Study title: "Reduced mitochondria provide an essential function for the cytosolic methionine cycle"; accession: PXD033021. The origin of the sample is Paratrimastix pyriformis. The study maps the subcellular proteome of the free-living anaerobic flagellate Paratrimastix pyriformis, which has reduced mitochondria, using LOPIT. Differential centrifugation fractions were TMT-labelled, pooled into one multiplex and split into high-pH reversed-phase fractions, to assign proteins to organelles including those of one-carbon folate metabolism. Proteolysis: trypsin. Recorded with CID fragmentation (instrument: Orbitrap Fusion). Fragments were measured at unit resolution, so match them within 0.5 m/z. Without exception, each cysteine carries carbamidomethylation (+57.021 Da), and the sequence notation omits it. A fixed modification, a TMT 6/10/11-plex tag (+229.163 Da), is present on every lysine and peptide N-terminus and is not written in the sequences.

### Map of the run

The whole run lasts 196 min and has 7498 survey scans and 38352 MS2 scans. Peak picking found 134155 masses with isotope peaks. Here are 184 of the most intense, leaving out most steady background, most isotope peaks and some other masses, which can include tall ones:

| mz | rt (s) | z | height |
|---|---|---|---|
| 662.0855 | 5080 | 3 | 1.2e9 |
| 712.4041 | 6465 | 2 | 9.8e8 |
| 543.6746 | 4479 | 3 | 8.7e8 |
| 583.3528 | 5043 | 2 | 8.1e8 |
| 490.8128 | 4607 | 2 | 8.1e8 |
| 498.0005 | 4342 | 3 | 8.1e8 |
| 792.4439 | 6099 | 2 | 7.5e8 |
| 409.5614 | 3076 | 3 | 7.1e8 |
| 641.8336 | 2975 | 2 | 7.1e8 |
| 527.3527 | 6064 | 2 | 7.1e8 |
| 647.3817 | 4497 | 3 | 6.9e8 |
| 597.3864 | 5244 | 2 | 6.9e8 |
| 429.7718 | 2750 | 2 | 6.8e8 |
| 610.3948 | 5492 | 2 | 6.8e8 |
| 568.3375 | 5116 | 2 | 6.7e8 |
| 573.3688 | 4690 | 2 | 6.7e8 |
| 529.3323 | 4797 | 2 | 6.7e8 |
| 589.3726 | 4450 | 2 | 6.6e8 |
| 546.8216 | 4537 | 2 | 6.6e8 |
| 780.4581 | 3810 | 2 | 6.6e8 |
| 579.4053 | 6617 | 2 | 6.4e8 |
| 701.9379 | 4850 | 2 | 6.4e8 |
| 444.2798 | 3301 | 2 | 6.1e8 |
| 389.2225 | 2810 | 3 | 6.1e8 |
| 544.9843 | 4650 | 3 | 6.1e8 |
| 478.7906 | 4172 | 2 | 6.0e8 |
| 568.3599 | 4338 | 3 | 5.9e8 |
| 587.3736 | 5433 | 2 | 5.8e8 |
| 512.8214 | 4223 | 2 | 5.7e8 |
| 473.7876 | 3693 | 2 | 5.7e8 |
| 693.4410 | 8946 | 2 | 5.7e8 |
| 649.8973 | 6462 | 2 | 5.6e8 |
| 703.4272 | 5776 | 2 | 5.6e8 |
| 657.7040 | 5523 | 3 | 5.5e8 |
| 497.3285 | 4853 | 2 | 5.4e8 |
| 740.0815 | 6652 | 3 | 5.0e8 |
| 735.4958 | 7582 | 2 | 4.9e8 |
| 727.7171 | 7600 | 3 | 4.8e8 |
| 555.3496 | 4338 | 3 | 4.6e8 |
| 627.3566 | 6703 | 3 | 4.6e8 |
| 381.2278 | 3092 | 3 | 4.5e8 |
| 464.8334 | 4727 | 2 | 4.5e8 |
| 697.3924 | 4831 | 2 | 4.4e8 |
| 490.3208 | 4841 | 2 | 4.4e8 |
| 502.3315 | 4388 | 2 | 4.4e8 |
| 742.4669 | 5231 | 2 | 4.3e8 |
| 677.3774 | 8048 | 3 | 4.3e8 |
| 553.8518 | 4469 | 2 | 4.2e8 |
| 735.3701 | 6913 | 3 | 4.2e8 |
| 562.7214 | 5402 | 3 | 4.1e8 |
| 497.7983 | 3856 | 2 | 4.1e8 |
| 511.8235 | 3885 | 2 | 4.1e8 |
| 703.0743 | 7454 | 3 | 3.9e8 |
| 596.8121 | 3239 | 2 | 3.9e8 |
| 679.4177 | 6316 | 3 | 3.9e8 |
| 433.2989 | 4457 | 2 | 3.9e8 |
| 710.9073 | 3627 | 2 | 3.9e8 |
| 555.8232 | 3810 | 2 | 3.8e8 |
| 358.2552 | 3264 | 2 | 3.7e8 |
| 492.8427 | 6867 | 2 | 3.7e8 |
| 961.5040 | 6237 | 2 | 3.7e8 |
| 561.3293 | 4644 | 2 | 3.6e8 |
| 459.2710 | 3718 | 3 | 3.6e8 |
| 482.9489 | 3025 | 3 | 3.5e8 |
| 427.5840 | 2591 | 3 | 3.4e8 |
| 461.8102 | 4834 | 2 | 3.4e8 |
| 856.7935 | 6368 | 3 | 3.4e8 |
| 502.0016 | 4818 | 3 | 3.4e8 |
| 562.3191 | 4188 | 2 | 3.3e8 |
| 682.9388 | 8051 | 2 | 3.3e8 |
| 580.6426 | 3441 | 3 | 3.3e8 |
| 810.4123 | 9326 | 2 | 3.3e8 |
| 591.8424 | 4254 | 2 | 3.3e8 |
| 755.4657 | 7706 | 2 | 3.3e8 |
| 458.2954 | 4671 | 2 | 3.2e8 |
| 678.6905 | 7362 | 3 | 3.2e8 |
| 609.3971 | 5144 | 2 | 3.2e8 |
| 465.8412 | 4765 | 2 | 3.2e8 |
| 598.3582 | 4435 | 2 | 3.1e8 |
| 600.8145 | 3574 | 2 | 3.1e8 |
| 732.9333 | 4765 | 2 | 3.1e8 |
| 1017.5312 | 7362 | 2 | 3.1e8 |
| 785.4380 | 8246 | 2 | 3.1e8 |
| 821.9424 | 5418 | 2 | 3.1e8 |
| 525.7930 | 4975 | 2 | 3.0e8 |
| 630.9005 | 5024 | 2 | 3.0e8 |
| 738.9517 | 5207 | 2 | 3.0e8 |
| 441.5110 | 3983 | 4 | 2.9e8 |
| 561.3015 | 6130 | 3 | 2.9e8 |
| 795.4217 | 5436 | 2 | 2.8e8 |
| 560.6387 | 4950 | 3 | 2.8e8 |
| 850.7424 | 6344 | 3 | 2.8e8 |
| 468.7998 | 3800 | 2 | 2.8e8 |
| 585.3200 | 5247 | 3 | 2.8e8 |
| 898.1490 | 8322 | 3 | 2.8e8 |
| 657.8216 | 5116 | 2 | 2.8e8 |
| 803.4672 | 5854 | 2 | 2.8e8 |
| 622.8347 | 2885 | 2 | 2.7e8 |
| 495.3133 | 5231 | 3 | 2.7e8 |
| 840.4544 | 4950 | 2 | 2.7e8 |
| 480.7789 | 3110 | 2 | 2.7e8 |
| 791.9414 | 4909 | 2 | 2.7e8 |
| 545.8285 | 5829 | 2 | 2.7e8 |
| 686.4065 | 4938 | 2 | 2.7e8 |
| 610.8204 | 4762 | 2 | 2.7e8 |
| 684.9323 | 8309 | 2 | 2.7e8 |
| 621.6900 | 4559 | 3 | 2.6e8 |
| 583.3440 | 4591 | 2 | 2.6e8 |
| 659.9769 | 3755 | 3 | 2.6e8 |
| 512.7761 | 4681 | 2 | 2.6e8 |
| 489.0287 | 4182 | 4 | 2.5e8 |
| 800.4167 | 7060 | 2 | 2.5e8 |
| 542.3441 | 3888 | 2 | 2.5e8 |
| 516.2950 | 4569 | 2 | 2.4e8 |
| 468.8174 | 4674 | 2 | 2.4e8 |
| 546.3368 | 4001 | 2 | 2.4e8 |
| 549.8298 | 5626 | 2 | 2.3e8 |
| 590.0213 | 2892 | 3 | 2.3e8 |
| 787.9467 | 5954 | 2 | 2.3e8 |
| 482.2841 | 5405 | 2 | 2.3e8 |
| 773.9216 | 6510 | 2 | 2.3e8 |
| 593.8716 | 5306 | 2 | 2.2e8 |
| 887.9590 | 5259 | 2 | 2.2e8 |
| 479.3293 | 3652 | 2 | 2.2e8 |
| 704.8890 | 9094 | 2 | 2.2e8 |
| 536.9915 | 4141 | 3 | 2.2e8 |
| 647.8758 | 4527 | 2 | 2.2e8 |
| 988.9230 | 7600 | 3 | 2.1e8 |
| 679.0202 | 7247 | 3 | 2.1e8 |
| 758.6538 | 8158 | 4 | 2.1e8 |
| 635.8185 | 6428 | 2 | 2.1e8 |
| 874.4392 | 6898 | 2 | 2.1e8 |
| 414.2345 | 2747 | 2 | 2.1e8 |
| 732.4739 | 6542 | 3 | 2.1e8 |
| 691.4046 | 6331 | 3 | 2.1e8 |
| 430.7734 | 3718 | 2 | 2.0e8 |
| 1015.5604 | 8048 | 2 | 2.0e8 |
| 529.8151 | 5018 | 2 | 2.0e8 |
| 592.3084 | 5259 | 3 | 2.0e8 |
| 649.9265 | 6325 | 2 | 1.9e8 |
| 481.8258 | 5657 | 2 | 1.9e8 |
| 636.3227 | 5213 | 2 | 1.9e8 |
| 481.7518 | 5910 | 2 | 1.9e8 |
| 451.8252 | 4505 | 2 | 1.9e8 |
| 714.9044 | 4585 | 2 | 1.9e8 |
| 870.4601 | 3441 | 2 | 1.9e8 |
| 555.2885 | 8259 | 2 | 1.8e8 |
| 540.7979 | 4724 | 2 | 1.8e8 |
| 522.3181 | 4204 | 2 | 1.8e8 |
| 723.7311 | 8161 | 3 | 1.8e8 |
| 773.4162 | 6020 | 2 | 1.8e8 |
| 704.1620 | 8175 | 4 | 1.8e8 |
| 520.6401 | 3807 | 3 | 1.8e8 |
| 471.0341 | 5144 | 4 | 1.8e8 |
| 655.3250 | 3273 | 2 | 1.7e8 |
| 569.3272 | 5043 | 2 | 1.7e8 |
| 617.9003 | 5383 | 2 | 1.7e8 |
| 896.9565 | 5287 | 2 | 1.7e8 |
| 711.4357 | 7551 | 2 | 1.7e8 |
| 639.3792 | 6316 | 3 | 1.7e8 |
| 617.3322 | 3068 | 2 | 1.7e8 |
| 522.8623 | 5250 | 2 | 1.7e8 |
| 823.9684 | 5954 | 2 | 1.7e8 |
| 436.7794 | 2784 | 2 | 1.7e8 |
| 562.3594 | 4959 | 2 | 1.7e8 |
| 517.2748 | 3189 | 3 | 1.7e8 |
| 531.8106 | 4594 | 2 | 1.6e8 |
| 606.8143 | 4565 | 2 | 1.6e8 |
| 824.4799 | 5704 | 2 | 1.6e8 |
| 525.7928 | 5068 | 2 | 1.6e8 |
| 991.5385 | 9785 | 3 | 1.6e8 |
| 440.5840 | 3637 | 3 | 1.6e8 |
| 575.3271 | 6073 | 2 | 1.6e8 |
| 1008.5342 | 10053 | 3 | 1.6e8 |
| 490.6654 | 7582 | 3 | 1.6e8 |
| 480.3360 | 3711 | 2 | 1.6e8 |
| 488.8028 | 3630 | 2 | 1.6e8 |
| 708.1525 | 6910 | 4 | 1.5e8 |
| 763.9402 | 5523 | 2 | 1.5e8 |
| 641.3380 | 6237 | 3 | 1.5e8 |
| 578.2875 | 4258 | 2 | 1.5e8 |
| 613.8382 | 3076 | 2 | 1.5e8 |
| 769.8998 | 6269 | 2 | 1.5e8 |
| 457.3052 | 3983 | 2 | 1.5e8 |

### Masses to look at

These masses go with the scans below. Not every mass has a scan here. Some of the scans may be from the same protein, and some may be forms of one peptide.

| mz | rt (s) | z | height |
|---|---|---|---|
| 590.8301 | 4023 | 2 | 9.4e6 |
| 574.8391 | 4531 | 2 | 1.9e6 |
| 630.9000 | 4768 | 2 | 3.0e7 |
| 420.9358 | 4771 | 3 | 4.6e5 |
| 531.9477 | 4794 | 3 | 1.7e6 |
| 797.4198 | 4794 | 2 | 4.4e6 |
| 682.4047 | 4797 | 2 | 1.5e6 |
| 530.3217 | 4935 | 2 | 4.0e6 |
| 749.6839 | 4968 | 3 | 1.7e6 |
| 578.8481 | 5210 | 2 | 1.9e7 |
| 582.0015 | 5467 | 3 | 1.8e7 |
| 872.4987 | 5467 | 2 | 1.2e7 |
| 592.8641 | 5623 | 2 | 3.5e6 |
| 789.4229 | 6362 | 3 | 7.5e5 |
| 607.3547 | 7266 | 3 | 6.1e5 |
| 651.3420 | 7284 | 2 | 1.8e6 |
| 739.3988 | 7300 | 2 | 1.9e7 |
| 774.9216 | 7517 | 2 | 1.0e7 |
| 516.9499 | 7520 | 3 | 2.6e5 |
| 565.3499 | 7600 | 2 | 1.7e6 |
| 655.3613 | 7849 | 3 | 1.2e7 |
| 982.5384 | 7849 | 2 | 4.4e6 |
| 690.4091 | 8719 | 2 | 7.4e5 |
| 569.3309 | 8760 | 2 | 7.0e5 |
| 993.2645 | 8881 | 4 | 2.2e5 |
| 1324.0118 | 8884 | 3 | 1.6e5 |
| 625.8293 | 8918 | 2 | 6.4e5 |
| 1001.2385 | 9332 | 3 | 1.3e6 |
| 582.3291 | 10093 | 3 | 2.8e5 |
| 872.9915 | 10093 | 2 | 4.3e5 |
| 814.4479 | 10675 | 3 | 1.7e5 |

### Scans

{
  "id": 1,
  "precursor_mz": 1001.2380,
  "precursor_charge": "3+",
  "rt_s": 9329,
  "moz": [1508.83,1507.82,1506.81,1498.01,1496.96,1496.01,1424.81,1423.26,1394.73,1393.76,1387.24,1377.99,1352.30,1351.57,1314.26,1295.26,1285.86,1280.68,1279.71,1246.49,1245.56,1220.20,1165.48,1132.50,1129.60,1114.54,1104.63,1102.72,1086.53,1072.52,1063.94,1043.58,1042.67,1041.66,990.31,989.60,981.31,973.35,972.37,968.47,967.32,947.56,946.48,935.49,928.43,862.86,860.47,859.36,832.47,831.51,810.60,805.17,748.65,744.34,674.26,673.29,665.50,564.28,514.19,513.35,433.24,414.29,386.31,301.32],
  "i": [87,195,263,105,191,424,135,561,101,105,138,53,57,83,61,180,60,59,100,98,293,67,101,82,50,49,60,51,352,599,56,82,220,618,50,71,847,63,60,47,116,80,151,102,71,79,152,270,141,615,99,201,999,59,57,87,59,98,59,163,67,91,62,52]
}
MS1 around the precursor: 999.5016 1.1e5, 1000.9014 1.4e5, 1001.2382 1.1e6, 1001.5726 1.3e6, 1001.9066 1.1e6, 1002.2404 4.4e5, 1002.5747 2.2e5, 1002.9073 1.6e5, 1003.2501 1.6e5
Interpreted peaks:
m/z 831.51: y5
m/z 1086.53: y17(2+)
m/z 1506.81: y11
m/z 1507.82: y11+i
m/z 832.47: y5+i
m/z 935.49: y14(2+) or b12(2+)
m/z 1279.71: y9
m/z 810.60: y12(2+)
m/z 1132.50: y8
m/z 1280.68: y9+i
Candidate: KNETAEHLLARM[Oxidation]TSINLNNK as its M+1 isotope
Estimated probability: 0.25
Other contenders: n/a

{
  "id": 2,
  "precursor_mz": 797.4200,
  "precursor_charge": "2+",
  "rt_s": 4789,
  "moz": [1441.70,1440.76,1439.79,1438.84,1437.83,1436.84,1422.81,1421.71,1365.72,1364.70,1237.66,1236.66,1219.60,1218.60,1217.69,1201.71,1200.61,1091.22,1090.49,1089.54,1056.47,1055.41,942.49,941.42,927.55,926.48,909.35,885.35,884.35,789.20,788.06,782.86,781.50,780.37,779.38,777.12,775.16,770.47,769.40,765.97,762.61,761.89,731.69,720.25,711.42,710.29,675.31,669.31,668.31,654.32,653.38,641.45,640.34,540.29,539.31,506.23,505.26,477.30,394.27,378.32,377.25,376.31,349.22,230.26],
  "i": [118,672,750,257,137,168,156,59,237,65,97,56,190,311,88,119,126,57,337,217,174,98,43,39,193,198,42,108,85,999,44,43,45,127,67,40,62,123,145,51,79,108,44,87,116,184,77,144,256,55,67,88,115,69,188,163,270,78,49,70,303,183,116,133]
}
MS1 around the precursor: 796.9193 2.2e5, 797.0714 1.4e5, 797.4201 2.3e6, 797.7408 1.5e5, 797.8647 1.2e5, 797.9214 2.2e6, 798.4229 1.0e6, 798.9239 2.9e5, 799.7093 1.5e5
Interpreted peaks:
m/z 1218.60: b8
m/z 377.25: b1
m/z 505.26: b2
m/z 668.31: b3
m/z 1089.54: y7
m/z 926.48: y6
m/z 1219.60: b8+i
m/z 539.31: y2
m/z 710.29: y4
m/z 376.31: y1
m/z 769.40: a4
m/z 669.31: b3+i
m/z 780.37: b4-NH3 or y5-NH3
m/z 1200.61: y8-NH3 or b8-H2O
m/z 349.22: a1
m/z 640.34: a3
m/z 1055.41: b7
m/z 1217.69: y8
m/z 884.35: b5
m/z 477.30: a2
m/z 378.32: b1+i
m/z 540.29: y2+i
m/z 653.38: y3
m/z 941.42: b6
Candidate: FQYESGNYK
Estimated probability: 0.99
Other contenders: n/a

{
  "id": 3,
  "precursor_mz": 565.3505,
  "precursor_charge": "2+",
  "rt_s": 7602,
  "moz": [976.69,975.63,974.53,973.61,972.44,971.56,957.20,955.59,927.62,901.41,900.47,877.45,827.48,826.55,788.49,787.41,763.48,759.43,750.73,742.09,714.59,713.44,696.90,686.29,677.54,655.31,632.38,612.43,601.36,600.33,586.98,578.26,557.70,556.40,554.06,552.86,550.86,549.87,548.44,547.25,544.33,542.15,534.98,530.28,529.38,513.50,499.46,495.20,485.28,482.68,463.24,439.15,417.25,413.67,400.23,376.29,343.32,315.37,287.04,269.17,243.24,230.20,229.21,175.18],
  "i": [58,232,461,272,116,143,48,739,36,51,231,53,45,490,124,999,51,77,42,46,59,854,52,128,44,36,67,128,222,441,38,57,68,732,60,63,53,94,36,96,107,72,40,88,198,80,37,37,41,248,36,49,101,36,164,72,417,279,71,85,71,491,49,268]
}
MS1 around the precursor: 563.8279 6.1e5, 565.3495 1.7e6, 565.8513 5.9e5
Interpreted peaks:
m/z 787.41: y6
m/z 713.44: b4
m/z 955.59: b6
m/z 556.40: parent-H2O(2+)
m/z 826.55: b5
m/z 600.33: b3
m/z 343.32: b1
m/z 315.37: a1
m/z 175.18: y1
m/z 601.36: y5
m/z 529.38: b2
m/z 400.23: y3-NH3
m/z 788.49: y6+i
m/z 417.25: y3
m/z 530.28: y4
m/z 287.04: y2-NH3
m/z 714.59: b4+i
m/z 827.48: b5+i
m/z 927.62: a6
Candidate: IWAILER
Estimated probability: 0.99
Other contenders: n/a

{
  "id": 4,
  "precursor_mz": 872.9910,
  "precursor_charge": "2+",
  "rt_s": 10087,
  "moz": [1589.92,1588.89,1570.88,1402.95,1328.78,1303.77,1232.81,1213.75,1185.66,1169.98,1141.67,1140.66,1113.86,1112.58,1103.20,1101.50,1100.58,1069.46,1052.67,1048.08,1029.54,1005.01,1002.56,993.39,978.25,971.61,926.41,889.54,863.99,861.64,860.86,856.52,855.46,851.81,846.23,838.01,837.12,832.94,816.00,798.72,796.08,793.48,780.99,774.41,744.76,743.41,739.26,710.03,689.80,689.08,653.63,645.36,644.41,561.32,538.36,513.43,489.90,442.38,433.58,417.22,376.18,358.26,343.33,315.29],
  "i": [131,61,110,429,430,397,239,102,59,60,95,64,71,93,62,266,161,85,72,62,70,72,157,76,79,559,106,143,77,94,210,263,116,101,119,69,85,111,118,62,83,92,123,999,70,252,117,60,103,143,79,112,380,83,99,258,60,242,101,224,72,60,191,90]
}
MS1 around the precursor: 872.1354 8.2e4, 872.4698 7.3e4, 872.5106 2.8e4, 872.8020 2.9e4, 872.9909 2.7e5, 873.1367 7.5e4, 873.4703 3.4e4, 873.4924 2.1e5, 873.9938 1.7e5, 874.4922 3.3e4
Interpreted peaks:
m/z 774.41: y6
m/z 971.61: b7
m/z 1328.78: b10
m/z 1402.95: y12
m/z 1303.77: y11
m/z 644.41: b4
m/z 1101.50: y9
m/z 856.52: b6
m/z 513.43: b3
m/z 743.41: b5
m/z 442.38: b2
m/z 1232.81: y10
m/z 417.22: y3
m/z 343.33: b1
m/z 1100.58: b8
m/z 1002.56: y8
m/z 889.54: y7
m/z 1570.88: b12
m/z 1213.75: b9
m/z 315.29: a1
m/z 863.99: parent-H2O(2+)
m/z 1185.66: a9
Candidate: LVAMVLDEIDLER
Estimated probability: 0.99
Other contenders: n/a

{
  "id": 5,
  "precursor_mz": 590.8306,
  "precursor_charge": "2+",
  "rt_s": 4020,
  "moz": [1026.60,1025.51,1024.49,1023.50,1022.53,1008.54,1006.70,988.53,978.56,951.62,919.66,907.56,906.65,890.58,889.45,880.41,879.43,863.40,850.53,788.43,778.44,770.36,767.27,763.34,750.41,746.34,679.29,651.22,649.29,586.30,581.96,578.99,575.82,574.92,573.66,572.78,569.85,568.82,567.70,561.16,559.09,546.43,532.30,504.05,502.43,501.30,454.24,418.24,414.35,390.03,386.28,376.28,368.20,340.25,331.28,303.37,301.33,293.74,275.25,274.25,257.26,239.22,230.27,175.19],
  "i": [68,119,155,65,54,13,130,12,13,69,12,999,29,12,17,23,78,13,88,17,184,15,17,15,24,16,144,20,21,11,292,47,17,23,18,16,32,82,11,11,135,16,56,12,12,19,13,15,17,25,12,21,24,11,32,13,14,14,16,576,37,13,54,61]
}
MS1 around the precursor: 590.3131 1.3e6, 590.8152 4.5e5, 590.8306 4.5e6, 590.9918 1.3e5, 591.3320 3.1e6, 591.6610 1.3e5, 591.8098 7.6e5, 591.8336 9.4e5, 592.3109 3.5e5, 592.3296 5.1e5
Interpreted peaks:
m/z 907.56: b6
m/z 274.25: y2
m/z 581.96: parent-H2O(2+)
m/z 778.44: b5
m/z 679.29: b4
m/z 1006.70: b7
m/z 850.53: y7
m/z 175.19: y1
m/z 532.30: b3
m/z 257.26: y2-NH3
m/z 331.28: b1
m/z 750.41: a5
m/z 649.29: y5
Candidate: TSNFVEVR
Estimated probability: 0.99
Other contenders: n/a

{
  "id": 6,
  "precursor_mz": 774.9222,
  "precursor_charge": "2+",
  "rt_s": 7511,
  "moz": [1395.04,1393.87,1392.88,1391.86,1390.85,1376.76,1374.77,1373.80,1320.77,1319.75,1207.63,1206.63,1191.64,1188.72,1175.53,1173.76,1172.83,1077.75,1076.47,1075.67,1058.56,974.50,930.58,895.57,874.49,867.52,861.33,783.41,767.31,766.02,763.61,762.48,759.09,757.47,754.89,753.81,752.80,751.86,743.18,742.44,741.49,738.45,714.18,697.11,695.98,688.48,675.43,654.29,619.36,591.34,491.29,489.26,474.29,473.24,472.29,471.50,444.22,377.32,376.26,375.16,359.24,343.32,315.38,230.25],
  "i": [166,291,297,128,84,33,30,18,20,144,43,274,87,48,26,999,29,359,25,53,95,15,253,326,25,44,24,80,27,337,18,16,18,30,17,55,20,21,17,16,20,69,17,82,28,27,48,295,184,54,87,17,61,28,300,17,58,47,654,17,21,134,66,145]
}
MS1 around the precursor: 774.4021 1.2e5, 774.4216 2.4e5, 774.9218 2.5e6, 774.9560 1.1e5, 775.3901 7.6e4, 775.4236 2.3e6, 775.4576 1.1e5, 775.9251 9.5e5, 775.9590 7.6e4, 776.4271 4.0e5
Interpreted peaks:
m/z 1173.76: b7
m/z 376.26: y1
m/z 1077.75: y6
m/z 766.02: parent-H2O(2+)
m/z 895.57: b5
m/z 472.29: b2
m/z 654.29: y3
m/z 1206.63: y7
m/z 930.58: y5
m/z 619.36: b3
m/z 343.32: b1
m/z 1058.56: b6
m/z 491.29: y2
m/z 783.41: y4
m/z 738.45: a4
m/z 315.38: a1
m/z 474.29: y2-NH3
m/z 444.22: a2
m/z 591.34: a3
m/z 1188.72: y7-H2O
m/z 377.32: y1+i
m/z 867.52: a5
m/z 1207.63: y7+i
m/z 359.24: y1-NH3
Candidate: LEFFEYDK
Estimated probability: 0.99
Other contenders: n/a

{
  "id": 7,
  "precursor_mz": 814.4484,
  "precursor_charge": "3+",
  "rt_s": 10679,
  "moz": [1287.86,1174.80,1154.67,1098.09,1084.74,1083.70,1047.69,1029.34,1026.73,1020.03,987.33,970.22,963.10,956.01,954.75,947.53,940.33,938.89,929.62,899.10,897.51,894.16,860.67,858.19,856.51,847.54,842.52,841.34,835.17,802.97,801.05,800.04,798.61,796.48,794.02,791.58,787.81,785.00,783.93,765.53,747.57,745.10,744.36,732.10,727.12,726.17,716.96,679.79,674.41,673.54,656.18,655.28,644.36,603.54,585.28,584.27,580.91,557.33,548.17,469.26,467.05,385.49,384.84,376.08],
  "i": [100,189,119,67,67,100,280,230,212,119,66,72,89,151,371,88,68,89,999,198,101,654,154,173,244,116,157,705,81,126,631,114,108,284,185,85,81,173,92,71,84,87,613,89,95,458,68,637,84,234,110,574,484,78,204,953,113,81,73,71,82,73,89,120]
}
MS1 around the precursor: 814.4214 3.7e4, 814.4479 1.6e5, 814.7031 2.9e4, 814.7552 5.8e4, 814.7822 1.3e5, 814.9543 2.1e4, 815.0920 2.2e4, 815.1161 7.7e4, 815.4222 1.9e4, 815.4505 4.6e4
Interpreted peaks:
m/z 929.62: b15(2+)
m/z 584.27: y6
m/z 841.34: y9
m/z 894.16: b14(2+)
m/z 679.79: b10(2+)
m/z 801.05: b12(2+)
m/z 744.36: b11(2+)
m/z 655.28: y7
m/z 644.36: b9(2+)
m/z 726.17: y8
m/z 954.75: y10
m/z 585.28: y6+i
m/z 842.52: y9+i
m/z 1154.67: y12
m/z 656.18: y7+i
m/z 1083.70: y11
m/z 727.12: y8+i
m/z 791.58: y16(2+)
m/z 1084.74: y11+i
Candidate: LFQEIADQLAEIDAAPVAAAR
Estimated probability: 0.99
Other contenders: n/a

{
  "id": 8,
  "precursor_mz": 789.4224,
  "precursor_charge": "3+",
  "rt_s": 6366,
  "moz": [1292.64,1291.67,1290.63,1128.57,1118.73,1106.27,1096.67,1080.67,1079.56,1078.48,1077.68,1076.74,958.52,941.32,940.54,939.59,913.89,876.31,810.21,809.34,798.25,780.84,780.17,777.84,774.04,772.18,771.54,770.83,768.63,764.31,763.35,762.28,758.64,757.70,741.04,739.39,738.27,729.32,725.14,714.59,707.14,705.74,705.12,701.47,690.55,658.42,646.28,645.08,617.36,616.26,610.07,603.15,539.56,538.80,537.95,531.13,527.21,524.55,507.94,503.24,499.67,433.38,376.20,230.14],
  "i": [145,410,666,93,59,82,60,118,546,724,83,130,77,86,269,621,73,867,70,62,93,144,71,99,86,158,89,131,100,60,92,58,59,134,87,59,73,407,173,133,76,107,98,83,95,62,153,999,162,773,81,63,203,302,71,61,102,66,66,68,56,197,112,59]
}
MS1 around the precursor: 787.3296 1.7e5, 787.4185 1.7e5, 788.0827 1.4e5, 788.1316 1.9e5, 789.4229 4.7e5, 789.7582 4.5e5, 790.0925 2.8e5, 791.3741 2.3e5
Interpreted peaks:
m/z 645.08: b10(2+)
m/z 876.31: y16(2+)
m/z 616.26: b4
m/z 1078.48: y10
m/z 1290.63: y12
m/z 939.59: b7
m/z 1079.56: y10+i
m/z 1291.67: y12+i
m/z 729.32: b5 or b12(2+)
m/z 538.80: b8(2+)
m/z 940.54: b7+i
m/z 617.36: b4+i
m/z 714.59: y13(2+)
m/z 770.83: y14(2+)
m/z 1076.74: b8
m/z 701.47: a5
m/z 1077.68: b8+i
m/z 958.52: b17(2+)
m/z 738.27: y6
m/z 809.34: y7
m/z 1096.67: b19(2+)
Candidate: AVTDLPLHPDPATAGTEYIR
Estimated probability: 0.99
Other contenders: n/a

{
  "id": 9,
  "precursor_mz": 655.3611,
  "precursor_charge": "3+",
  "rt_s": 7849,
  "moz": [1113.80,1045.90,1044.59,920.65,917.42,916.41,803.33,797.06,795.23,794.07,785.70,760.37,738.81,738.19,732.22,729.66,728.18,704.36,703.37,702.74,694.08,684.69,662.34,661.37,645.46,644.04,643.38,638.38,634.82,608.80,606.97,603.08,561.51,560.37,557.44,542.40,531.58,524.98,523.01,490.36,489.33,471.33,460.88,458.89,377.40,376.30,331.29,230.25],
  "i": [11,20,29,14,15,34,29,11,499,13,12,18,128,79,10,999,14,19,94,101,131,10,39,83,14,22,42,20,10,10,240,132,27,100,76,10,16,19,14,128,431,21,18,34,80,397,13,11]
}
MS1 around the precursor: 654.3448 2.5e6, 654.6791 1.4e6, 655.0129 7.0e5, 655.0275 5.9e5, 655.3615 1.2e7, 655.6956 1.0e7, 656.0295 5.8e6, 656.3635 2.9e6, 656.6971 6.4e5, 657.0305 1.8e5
Interpreted peaks:
m/z 729.66: b11-H2O(2+)
m/z 795.23: b12(2+)
m/z 489.33: y2
m/z 376.30: y1
m/z 603.08: b8(2+)
m/z 694.08: b10-H2O(2+)
m/z 738.81: b11(2+)
m/z 490.36: y2+i
m/z 702.74: b10(2+)
m/z 560.37: y3
m/z 661.37: y4
m/z 377.40: y1+i
m/z 662.34: y4+i
m/z 916.41: b6
m/z 458.89: b6(2+)
m/z 1044.59: b7
m/z 803.33: b5
m/z 561.51: y3+i
m/z 471.33: y2-H2O
m/z 917.42: b6+i
Candidate: NWDSALQCVTALK
Estimated probability: 0.99
Other contenders: n/a

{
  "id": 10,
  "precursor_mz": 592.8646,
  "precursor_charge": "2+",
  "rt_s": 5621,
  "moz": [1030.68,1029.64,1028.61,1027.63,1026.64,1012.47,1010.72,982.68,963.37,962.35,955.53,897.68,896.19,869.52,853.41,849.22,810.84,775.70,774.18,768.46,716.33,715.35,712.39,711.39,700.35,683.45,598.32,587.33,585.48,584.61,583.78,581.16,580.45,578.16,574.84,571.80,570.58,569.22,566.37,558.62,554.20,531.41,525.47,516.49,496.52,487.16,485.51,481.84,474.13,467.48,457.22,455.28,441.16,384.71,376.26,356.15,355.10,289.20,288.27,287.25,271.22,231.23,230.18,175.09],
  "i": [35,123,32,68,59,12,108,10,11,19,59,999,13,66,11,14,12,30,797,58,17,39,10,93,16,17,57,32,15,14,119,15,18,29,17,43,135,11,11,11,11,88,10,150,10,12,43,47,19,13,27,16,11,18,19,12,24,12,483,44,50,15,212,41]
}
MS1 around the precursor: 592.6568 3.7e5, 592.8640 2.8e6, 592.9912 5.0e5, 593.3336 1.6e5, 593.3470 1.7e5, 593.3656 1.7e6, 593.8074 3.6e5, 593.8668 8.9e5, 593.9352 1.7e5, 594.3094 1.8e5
Interpreted peaks:
m/z 897.68: b7
m/z 288.27: y2
m/z 570.58: a4 or y5-NH3
m/z 583.78: parent-H2O(2+)
m/z 1010.72: b8
m/z 711.39: b5
m/z 869.52: a7
m/z 768.46: b6
m/z 598.32: b4
m/z 271.22: y2-NH3
m/z 287.25: b1
m/z 485.51: b3
m/z 175.09: y1
m/z 587.33: y5
m/z 712.39: b5+i
Candidate: GPTLLGEIR
Estimated probability: 0.99
Other contenders: n/a

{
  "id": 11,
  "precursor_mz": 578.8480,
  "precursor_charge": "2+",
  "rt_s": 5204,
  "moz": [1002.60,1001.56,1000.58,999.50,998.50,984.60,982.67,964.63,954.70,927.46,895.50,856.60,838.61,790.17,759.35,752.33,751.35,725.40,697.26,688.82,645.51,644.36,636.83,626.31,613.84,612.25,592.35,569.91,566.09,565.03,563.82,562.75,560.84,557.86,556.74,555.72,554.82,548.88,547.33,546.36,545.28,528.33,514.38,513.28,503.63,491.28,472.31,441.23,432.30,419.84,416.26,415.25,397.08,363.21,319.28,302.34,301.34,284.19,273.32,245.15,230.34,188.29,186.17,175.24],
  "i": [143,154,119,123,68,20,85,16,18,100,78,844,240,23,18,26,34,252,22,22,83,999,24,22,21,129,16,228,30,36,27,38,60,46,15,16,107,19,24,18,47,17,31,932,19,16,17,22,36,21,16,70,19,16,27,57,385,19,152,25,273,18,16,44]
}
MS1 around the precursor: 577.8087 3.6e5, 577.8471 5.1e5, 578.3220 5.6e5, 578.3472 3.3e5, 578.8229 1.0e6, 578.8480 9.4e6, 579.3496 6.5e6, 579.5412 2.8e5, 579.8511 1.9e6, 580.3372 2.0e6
Interpreted peaks:
m/z 644.36: y6
m/z 513.28: b3
m/z 856.60: y8
m/z 301.34: b1
m/z 725.40: b5
m/z 838.61: b6
m/z 569.91: parent-H2O(2+)
m/z 273.32: a1 or y5(2+)
m/z 612.25: b4
m/z 982.67: b8
m/z 645.51: y6+i
m/z 895.50: b7
m/z 415.25: y4-NH3
m/z 545.28: y5
m/z 175.24: y1
m/z 432.30: y4
m/z 514.38: b3+i
m/z 319.28: y3
m/z 245.15: y2-NH3
m/z 626.31: y6-H2O
m/z 546.36: y5+i
m/z 416.26: y4-NH3+i
Candidate: APDVLLGSR
Estimated probability: 0.99
Other contenders: n/a

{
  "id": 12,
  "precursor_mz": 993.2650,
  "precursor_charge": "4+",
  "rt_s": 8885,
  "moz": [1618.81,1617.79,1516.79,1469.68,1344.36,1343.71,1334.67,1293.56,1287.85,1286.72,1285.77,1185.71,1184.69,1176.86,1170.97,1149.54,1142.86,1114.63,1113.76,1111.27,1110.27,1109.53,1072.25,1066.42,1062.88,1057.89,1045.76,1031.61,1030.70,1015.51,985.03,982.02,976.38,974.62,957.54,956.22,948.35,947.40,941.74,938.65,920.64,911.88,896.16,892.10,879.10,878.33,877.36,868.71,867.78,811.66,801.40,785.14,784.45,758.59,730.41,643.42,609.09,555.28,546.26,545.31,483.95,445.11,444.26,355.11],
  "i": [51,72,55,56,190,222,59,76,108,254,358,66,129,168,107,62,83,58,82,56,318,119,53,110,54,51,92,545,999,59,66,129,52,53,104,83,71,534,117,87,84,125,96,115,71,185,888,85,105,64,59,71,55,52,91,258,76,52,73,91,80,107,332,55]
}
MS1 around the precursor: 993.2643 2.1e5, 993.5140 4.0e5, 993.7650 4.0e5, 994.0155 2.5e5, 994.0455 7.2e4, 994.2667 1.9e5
Interpreted peaks:
m/z 1030.70: y22(2+)
m/z 877.36: b15(2+)
m/z 1285.77: b11
m/z 444.26: y4
m/z 643.42: b11(2+)
m/z 1286.72: b11+i
m/z 982.02: y21(2+)
m/z 1184.69: b10
m/z 1109.53: y24(2+)
m/z 1066.42: y23(2+)
m/z 445.11: y4+i
m/z 867.78: y18(2+)
m/z 545.31: y5
m/z 730.41: y7
m/z 920.64: b16(2+)
m/z 956.22: b17(2+)
m/z 1113.76: b9
m/z 1185.71: b10+i
m/z 801.40: y8
m/z 1015.51: y10
Candidate: GEGPLTTVEATPEQLSAPGGDGGASFVTVTLANATPATR
Estimated probability: 0.90
Other contenders: n/a

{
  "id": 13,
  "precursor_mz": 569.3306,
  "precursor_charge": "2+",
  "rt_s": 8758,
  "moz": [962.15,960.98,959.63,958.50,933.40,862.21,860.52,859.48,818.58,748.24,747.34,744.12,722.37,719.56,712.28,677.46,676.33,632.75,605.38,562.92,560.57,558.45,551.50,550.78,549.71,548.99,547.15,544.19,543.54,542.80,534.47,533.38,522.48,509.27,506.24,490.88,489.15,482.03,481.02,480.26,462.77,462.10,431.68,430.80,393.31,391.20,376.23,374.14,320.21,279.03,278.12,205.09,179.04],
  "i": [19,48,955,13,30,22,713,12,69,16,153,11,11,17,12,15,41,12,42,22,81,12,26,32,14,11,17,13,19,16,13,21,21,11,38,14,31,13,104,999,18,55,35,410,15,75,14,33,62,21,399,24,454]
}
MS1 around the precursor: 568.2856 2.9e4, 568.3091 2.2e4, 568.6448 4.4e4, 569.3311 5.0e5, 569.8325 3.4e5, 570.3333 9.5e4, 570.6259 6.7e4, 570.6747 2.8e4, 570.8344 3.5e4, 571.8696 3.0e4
Interpreted peaks:
m/z 959.63: b7
m/z 860.52: b6
m/z 179.04: y1
m/z 278.12: y2
m/z 747.34: b5
m/z 560.57: parent-H2O(2+)
m/z 391.20: y3
m/z 462.10: y4
m/z 605.38: b3
m/z 676.33: b4
m/z 506.24: b2
m/z 374.14: y3-NH3
m/z 533.38: y5
m/z 748.24: b5+i
m/z 677.46: b4+i
Candidate: YLVAALVC
Estimated probability: 0.99
Other contenders: n/a

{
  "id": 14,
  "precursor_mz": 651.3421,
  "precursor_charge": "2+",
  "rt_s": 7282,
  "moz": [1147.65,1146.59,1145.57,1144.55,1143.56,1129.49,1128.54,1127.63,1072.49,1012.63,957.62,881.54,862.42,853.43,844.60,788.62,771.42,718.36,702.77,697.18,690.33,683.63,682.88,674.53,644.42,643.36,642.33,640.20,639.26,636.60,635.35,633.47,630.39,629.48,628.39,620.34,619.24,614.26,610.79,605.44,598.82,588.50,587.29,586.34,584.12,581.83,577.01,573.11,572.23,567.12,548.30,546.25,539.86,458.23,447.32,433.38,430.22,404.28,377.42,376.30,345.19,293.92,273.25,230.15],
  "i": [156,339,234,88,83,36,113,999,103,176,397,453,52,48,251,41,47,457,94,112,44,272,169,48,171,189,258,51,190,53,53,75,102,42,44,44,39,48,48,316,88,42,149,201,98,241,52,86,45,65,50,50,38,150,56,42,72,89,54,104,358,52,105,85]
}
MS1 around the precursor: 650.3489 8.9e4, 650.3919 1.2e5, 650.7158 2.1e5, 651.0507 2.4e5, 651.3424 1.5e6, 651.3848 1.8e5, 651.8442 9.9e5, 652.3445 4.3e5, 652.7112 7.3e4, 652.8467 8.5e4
Interpreted peaks:
m/z 1127.63: b7
m/z 718.36: b4
m/z 881.54: b5
m/z 957.62: y7
m/z 345.19: b1
m/z 605.44: b3
m/z 642.33: parent-H2O(2+)
m/z 844.60: y6
m/z 1012.63: b6
m/z 458.23: b2
m/z 1128.54: b7+i
m/z 697.18: y5
m/z 273.25: y2-NH3
m/z 584.12: y4
m/z 404.28: y3-NH3
m/z 430.22: a2
Candidate: DIFLYMDR
Estimated probability: 0.99
Other contenders: n/a

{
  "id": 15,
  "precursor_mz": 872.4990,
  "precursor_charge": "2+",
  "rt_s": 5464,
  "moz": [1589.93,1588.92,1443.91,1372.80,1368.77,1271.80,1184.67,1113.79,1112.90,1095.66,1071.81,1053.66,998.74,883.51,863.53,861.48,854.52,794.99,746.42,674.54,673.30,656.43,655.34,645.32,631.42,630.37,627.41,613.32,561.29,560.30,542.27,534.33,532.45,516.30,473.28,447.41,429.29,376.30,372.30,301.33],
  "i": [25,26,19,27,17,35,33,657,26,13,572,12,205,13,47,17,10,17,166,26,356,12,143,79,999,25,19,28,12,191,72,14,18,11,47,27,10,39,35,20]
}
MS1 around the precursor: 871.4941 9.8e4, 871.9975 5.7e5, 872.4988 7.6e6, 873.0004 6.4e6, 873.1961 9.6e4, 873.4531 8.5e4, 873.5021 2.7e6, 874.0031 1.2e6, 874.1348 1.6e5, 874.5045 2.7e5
Interpreted peaks:
m/z 631.42: y4
m/z 1113.79: b9
m/z 1071.81: y8
m/z 673.30: b5
m/z 998.74: b8
m/z 560.30: b4
m/z 746.42: y5
m/z 655.34: b5-H2O
m/z 645.32: a5
m/z 542.27: b4-H2O
m/z 863.53: parent-H2O(2+)
m/z 473.28: b3
m/z 376.30: y1
m/z 1271.80: y10
m/z 372.30: b2
m/z 1184.67: y9
m/z 613.32: y4-H2O
m/z 1372.80: y11
m/z 447.41: y2
m/z 301.33: b1
m/z 1368.77: b12
m/z 534.33: y3
m/z 883.51: b7
m/z 1095.66: b9-H2O
m/z 1053.66: y8-H2O
m/z 656.43: b5-H2O+i
m/z 561.29: b4+i
Candidate: AATSIPLDDPSAK
Estimated probability: 0.99
Other contenders: n/a

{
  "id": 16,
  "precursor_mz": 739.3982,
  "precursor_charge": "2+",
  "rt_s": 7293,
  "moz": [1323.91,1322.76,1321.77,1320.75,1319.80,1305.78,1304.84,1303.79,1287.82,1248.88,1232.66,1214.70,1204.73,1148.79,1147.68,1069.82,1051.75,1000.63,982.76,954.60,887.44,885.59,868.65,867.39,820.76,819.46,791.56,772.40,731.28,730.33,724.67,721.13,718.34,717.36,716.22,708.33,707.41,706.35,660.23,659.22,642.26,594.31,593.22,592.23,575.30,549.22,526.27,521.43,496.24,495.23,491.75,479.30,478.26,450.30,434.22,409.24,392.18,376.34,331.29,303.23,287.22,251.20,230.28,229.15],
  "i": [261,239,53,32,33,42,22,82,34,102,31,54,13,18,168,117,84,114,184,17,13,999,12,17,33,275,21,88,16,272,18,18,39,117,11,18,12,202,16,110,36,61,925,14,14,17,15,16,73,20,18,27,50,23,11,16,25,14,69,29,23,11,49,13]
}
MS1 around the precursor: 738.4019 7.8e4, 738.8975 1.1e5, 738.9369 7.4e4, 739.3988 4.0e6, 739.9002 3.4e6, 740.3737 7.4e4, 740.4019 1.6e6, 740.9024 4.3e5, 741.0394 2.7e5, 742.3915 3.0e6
Interpreted peaks:
m/z 885.59: y7
m/z 593.22: b3
m/z 819.46: b5
m/z 730.33: parent-H2O(2+)
m/z 706.35: b4
m/z 982.76: b6
m/z 1147.68: y9
m/z 1069.82: b7
m/z 1000.63: y8
m/z 659.22: y5
m/z 772.40: y6
m/z 1051.75: b7-H2O
m/z 1303.79: b9
m/z 496.24: y4
m/z 331.29: b1
m/z 594.31: b3+i
m/z 1214.70: b8-H2O
m/z 642.26: y5-NH3
m/z 1232.66: b8
m/z 303.23: a1
m/z 392.18: y3-NH3
m/z 450.30: a2
m/z 1304.84: b9+i
m/z 791.56: a5
m/z 1148.79: y9+i
m/z 660.23: y5+i
m/z 707.41: b4+i
Candidate: TFDLIYSYAR
Estimated probability: 0.99
Other contenders: n/a

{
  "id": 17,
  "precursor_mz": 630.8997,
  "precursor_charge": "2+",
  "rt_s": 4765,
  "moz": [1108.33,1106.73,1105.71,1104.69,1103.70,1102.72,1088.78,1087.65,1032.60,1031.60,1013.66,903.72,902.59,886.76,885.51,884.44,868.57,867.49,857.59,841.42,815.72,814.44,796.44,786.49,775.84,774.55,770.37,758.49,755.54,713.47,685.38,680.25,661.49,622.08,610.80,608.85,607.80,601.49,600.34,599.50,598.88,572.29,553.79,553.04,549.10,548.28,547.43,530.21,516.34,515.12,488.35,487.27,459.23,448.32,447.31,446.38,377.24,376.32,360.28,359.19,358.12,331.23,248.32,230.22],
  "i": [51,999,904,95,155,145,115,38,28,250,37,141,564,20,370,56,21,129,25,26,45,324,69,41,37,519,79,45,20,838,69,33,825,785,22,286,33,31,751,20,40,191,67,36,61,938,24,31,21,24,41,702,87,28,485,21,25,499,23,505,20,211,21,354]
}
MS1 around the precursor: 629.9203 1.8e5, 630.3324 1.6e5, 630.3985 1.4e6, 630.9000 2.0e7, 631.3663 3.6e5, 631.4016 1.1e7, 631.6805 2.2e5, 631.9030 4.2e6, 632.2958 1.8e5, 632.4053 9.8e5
Interpreted peaks:
m/z 548.28: y3
m/z 713.47: b4
m/z 661.49: y4
m/z 622.08: parent-H2O(2+)
m/z 600.34: b3
m/z 487.27: b2
m/z 902.59: y6
m/z 774.55: y5
m/z 359.19: b1
m/z 376.32: y1
m/z 447.31: y2
m/z 885.51: b6
m/z 814.44: b5
m/z 331.23: a1
m/z 572.29: a3
m/z 903.72: y6+i
m/z 867.49: b6-H2O
m/z 459.23: a2
m/z 796.44: b5-H2O
m/z 549.10: y3+i
m/z 488.35: b2+i
m/z 786.49: a5
m/z 601.49: b3+i
m/z 448.32: y2+i
m/z 857.59: a6
m/z 377.24: y1+i
m/z 360.28: b1+i
Candidate: EQLLTAK
Estimated probability: 0.98
Other contenders: n/a

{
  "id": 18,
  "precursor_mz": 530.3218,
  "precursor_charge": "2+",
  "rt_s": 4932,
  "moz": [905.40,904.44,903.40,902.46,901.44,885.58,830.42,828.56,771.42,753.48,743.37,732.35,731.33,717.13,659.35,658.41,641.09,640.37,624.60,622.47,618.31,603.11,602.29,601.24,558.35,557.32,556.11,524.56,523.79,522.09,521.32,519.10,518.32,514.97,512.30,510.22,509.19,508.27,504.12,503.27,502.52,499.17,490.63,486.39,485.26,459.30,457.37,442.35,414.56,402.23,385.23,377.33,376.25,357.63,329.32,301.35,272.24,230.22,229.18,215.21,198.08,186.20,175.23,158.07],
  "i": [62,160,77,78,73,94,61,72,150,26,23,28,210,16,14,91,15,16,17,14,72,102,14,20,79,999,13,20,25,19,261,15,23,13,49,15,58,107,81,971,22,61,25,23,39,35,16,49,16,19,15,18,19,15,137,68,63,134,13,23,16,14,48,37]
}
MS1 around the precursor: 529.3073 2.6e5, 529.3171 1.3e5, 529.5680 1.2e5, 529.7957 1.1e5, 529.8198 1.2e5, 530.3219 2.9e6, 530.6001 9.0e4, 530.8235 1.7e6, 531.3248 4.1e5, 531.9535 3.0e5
Interpreted peaks:
m/z 557.32: b3
m/z 503.27: y5
m/z 521.32: parent-H2O(2+)
m/z 731.33: y7
m/z 771.42: b5
m/z 329.32: b1
m/z 885.58: b7
m/z 658.41: b4
m/z 504.12: y5+i
m/z 558.35: b3+i
m/z 618.31: y6
m/z 828.56: b6
m/z 272.24: y3-NH3
m/z 442.35: b2
m/z 175.23: y1
m/z 485.26: y5-H2O
m/z 158.07: y1-NH3
m/z 732.35: y7+i
m/z 753.48: b5-H2O
m/z 215.21: y2-NH3
m/z 601.24: y6-NH3
m/z 659.35: b4+i
Candidate: VLDTLGGR
Estimated probability: 0.99
Other contenders: n/a

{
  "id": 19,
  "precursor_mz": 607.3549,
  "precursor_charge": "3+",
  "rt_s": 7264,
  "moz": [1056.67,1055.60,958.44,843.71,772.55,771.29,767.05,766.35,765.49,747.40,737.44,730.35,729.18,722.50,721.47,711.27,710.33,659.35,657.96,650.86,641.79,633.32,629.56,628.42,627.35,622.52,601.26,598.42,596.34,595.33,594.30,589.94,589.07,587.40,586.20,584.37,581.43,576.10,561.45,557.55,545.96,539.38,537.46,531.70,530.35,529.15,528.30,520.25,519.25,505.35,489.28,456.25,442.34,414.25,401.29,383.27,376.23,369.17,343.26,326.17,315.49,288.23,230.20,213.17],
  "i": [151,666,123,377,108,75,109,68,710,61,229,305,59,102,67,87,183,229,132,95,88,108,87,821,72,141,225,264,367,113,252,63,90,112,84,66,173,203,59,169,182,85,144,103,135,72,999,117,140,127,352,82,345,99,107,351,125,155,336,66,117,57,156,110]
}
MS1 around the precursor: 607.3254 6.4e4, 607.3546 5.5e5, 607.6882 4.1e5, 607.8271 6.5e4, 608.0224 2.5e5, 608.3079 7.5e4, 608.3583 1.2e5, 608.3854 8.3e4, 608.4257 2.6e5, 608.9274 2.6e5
Interpreted peaks:
m/z 528.30: y9(2+)
m/z 628.42: b4
m/z 765.49: b5
m/z 1055.60: y9
m/z 489.28: b7(2+)
m/z 383.27: y3-H2O or b5(2+)
m/z 343.26: b1
m/z 730.35: y6
m/z 659.35: y5
m/z 710.33: b11(2+)
m/z 545.96: b8(2+)
m/z 581.43: b9(2+)
m/z 1056.67: y9+i
m/z 530.35: y4
m/z 958.44: y8
m/z 767.05: b12(2+)
m/z 401.29: y3
m/z 629.56: b4+i
m/z 539.38: b3-H2O
m/z 456.25: b2
m/z 766.35: b5+i
m/z 747.40: b5-H2O
m/z 288.23: y2
Candidate: LLTAHPDLAEELLR
Estimated probability: 0.99
Other contenders: n/a

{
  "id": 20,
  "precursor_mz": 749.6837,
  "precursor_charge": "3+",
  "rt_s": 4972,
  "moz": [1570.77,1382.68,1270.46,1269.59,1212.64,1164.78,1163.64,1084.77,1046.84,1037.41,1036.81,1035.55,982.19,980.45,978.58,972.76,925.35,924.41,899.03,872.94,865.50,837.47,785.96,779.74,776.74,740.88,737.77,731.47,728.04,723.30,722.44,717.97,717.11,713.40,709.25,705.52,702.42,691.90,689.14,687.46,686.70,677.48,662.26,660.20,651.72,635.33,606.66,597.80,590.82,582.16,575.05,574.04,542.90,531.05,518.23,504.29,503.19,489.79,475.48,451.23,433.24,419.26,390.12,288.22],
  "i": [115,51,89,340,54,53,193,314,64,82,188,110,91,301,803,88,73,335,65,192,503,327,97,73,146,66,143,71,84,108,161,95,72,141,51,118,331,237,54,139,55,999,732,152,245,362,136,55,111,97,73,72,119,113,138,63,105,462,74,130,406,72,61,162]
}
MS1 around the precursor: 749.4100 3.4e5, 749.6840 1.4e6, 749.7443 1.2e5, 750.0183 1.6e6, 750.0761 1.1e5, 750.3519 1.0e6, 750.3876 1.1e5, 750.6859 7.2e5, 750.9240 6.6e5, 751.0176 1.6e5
Interpreted peaks:
m/z 677.48: y5
m/z 978.58: b6
m/z 662.26: b9(2+)
m/z 865.50: b5
m/z 489.79: b6(2+)
m/z 433.24: y3-H2O or b5(2+)
m/z 635.33: y10(2+)
m/z 1269.59: y10
m/z 924.41: y7
m/z 702.42: b4
m/z 837.47: y6
m/z 980.45: b14(2+)
m/z 691.90: y11(2+)
m/z 1163.64: b8
m/z 288.22: y2
m/z 606.66: y9(2+)
m/z 451.23: y3
m/z 542.90: y8(2+)
m/z 1570.77: b11
m/z 1035.55: b7
m/z 785.96: b11(2+)
m/z 1270.46: y10+i
m/z 1037.41: b15(2+)
m/z 925.35: y7+i
m/z 419.26: y6(2+)
m/z 899.03: b13(2+)
m/z 597.80: y9-H2O(2+)
m/z 1212.64: y9
m/z 1164.78: b8+i
m/z 1382.68: y11
Candidate: ESQQYIGQCSCPEYLR
Estimated probability: 0.99
Other contenders: n/a

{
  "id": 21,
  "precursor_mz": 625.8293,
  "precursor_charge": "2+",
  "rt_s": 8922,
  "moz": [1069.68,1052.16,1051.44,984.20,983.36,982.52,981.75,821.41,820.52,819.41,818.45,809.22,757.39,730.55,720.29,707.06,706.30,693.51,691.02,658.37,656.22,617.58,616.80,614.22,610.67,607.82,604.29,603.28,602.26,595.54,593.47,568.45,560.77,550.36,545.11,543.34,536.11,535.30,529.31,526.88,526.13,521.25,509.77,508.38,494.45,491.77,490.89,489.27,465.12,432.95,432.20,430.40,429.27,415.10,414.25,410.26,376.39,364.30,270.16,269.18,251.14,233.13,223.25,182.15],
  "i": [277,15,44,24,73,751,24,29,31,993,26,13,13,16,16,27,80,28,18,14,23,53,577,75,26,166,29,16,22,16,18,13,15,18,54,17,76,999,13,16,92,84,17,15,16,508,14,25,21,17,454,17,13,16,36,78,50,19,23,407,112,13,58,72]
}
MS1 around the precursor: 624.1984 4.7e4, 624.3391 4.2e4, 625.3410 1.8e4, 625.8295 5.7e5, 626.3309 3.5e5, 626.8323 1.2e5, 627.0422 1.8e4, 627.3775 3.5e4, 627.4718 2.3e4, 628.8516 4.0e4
Against scan 16, this peptide measures about 227.14 Da lighter. Recurring here: scan 16's b4, b5, b6 and b7. Moved by the same mass: scan 16's y4 to 269.18 (y2 here), y5 to 432.20 (y3 here), y6 to 545.11 (y4 here).
Interpreted peaks:
m/z 819.41: b5
m/z 982.52: b6
m/z 616.80: parent-H2O(2+)
m/z 432.20: y3
m/z 269.18: y2
m/z 1069.68: b7
m/z 251.14: y2-H2O
m/z 706.30: b4
m/z 983.36: b6+i
m/z 182.15: y1
m/z 545.11: y4
m/z 1051.44: b7-H2O
m/z 414.25: y3-H2O
m/z 820.52: b5+i
Candidate: TFDLIYSY
Estimated probability: 0.99
Other contenders: n/a

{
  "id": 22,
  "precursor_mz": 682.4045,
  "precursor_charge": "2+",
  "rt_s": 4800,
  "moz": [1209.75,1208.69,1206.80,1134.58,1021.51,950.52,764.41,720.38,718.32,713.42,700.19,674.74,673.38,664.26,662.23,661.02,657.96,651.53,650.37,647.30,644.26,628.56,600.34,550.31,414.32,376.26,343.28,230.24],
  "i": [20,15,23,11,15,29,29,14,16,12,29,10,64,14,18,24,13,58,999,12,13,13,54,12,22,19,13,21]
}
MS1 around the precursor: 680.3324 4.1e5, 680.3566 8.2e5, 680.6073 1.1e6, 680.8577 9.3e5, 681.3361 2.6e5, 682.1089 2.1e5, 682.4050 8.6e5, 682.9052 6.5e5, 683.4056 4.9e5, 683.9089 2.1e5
Interpreted peaks:
m/z 673.38: parent-H2O(2+)
m/z 600.34: b4
m/z 764.41: y4
m/z 950.52: y6
m/z 414.32: b2
m/z 376.26: y1
m/z 343.28: b1
m/z 713.42: b5
Candidate: LAADIM[Oxidation]QK
Estimated probability: 0.90
Other contenders: n/a

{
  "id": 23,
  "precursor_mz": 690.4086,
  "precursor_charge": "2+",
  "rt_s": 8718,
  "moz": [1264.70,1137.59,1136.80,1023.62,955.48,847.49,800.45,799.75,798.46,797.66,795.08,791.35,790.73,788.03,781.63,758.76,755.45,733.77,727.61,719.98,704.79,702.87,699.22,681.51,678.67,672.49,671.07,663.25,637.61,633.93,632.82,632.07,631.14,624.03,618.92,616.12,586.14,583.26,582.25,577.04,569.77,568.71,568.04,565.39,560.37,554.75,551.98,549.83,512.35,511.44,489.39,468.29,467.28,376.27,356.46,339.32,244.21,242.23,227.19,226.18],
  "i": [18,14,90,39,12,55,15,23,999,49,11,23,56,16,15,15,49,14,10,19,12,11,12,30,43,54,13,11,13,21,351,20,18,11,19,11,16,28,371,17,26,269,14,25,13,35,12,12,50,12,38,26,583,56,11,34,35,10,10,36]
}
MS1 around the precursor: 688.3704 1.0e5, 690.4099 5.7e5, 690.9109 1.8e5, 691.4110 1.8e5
Interpreted peaks:
m/z 798.46: b6
m/z 467.28: y4-H2O
m/z 582.25: y5
m/z 1136.80: b9
m/z 1023.62: b8
m/z 226.18: y2-H2O
m/z 244.21: y2
m/z 339.32: y3-H2O
m/z 583.26: y5+i
m/z 565.39: y5-NH3
Candidate: AIGDLVPQLQP
Estimated probability: 0.95
Other contenders: n/a

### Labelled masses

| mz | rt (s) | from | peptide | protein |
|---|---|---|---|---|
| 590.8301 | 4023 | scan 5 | TSNFVEVR | Phosphomannomutase (A0ABQ8UYW3) |
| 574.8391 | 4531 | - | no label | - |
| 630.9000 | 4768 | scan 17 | EQLLTAK | Eukaryotic translation initiation factor 3 subunit E (A0ABQ8UM88) |
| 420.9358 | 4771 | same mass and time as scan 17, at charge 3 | EQLLTAK | Eukaryotic translation initiation factor 3 subunit E (A0ABQ8UM88) |
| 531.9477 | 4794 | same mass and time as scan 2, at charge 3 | FQYESGNYK | Eukaryotic translation initiation factor 3 subunit E (A0ABQ8UM88) |
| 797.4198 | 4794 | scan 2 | FQYESGNYK | Eukaryotic translation initiation factor 3 subunit E (A0ABQ8UM88) |
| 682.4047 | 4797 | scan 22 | LAADIM[Oxidation]QK | Eukaryotic translation initiation factor 3 subunit E (A0ABQ8UM88) |
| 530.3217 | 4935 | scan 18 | VLDTLGGR | ATP-dependent RNA helicase RhlE (A0ABQ8UGM7) |
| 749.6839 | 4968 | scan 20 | ESQQYIGQCSCPEYLR | Eukaryotic translation initiation factor 3 subunit E (A0ABQ8UM88) |
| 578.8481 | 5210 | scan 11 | APDVLLGSR | Cell division control protein 2 (A0ABQ8UDE9) |
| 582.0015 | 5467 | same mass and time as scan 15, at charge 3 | AATSIPLDDPSAK | Eukaryotic translation initiation factor 3 subunit E (A0ABQ8UM88) |
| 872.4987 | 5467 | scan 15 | AATSIPLDDPSAK | Eukaryotic translation initiation factor 3 subunit E (A0ABQ8UM88) |
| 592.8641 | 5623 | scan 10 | GPTLLGEIR | ATP-dependent RNA helicase RhlE (A0ABQ8UGM7) |
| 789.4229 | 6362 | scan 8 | AVTDLPLHPDPATAGTEYIR | ATP-dependent RNA helicase RhlE (A0ABQ8UGM7) |
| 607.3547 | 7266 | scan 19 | LLTAHPDLAEELLR | Vacuolar protein 8 (A0ABQ8UB15) |
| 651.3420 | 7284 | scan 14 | DIFLYMDR | Eukaryotic translation initiation factor 3 subunit E (A0ABQ8UM88) |
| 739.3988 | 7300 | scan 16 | TFDLIYSYAR | Eukaryotic translation initiation factor 3 subunit E (A0ABQ8UM88) |
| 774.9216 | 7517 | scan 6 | LEFFEYDK | Phosphomannomutase (A0ABQ8UYW3) |
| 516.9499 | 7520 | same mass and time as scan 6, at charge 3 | LEFFEYDK | Phosphomannomutase (A0ABQ8UYW3) |
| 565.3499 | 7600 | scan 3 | IWAILER | Eukaryotic translation initiation factor 3 subunit E (A0ABQ8UM88) |
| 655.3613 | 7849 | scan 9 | NWDSALQCVTALK | Eukaryotic translation initiation factor 3 subunit E (A0ABQ8UM88) |
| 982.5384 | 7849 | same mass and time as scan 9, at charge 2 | NWDSALQCVTALK | Eukaryotic translation initiation factor 3 subunit E (A0ABQ8UM88) |
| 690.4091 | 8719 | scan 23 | AIGDLVPQLQP | Vacuolar protein 8 (A0ABQ8UB15) |
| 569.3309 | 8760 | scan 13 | YLVAALVC | Eukaryotic translation initiation factor 3 subunit E (A0ABQ8UM88) |
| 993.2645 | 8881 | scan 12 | GEGPLTTVEATPEQLSAPGGDGGASFVTVTLANATPATR | ATP-dependent RNA helicase RhlE (A0ABQ8UGM7) |
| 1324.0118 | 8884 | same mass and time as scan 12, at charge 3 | GEGPLTTVEATPEQLSAPGGDGGASFVTVTLANATPATR | ATP-dependent RNA helicase RhlE (A0ABQ8UGM7) |
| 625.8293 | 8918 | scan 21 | TFDLIYSY | Eukaryotic translation initiation factor 3 subunit E (A0ABQ8UM88) |
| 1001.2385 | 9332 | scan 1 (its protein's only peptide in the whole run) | KNETAEHLLARM[Oxidation]TSINLNNK as its M+1 isotope (only a guess) | Uncharacterized protein (A0ABQ8U9L5), if the peptide is right (rests on one peptide) |
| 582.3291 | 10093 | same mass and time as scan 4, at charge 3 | LVAMVLDEIDLER | Eukaryotic translation initiation factor 3 subunit E (A0ABQ8UM88) |
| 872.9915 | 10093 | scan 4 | LVAMVLDEIDLER | Eukaryotic translation initiation factor 3 subunit E (A0ABQ8UM88) |
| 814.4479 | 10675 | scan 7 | LFQEIADQLAEIDAAPVAAAR | ATP-dependent RNA helicase RhlE (A0ABQ8UGM7) |

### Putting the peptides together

- Scans 2, 3, 4, 9, 13, 14, 15, 16, 17, 20, 21 and 22: 12 peptides of Eukaryotic translation initiation factor 3 subunit E (PAPYR_4895, A0ABQ8UM88). These scans cover residues 35-41, 123-141, 163-175, 203-223, 289-296, 526-532, 612-619, 652-664 and 711-726 of its 1235 residues.
- Scans 5 and 6: 2 peptides of Phosphomannomutase (PAPYR_774, A0ABQ8UYW3). These scans cover residues 117-124 and 143-150 of its 247 residues.
- Scans 7, 8, 10, 12 and 18: 5 peptides of ATP-dependent RNA helicase RhlE (PAPYR_6451, A0ABQ8UGM7). These scans cover residues 43-81, 754-762, 1021-1040, 1250-1257 and 1574-1594 of its 1858 residues.
- Scans 19 and 23: 2 peptides of Vacuolar protein 8 (PAPYR_10030, A0ABQ8UB15). These scans cover residues 214-227 and 457-467 of its 467 residues.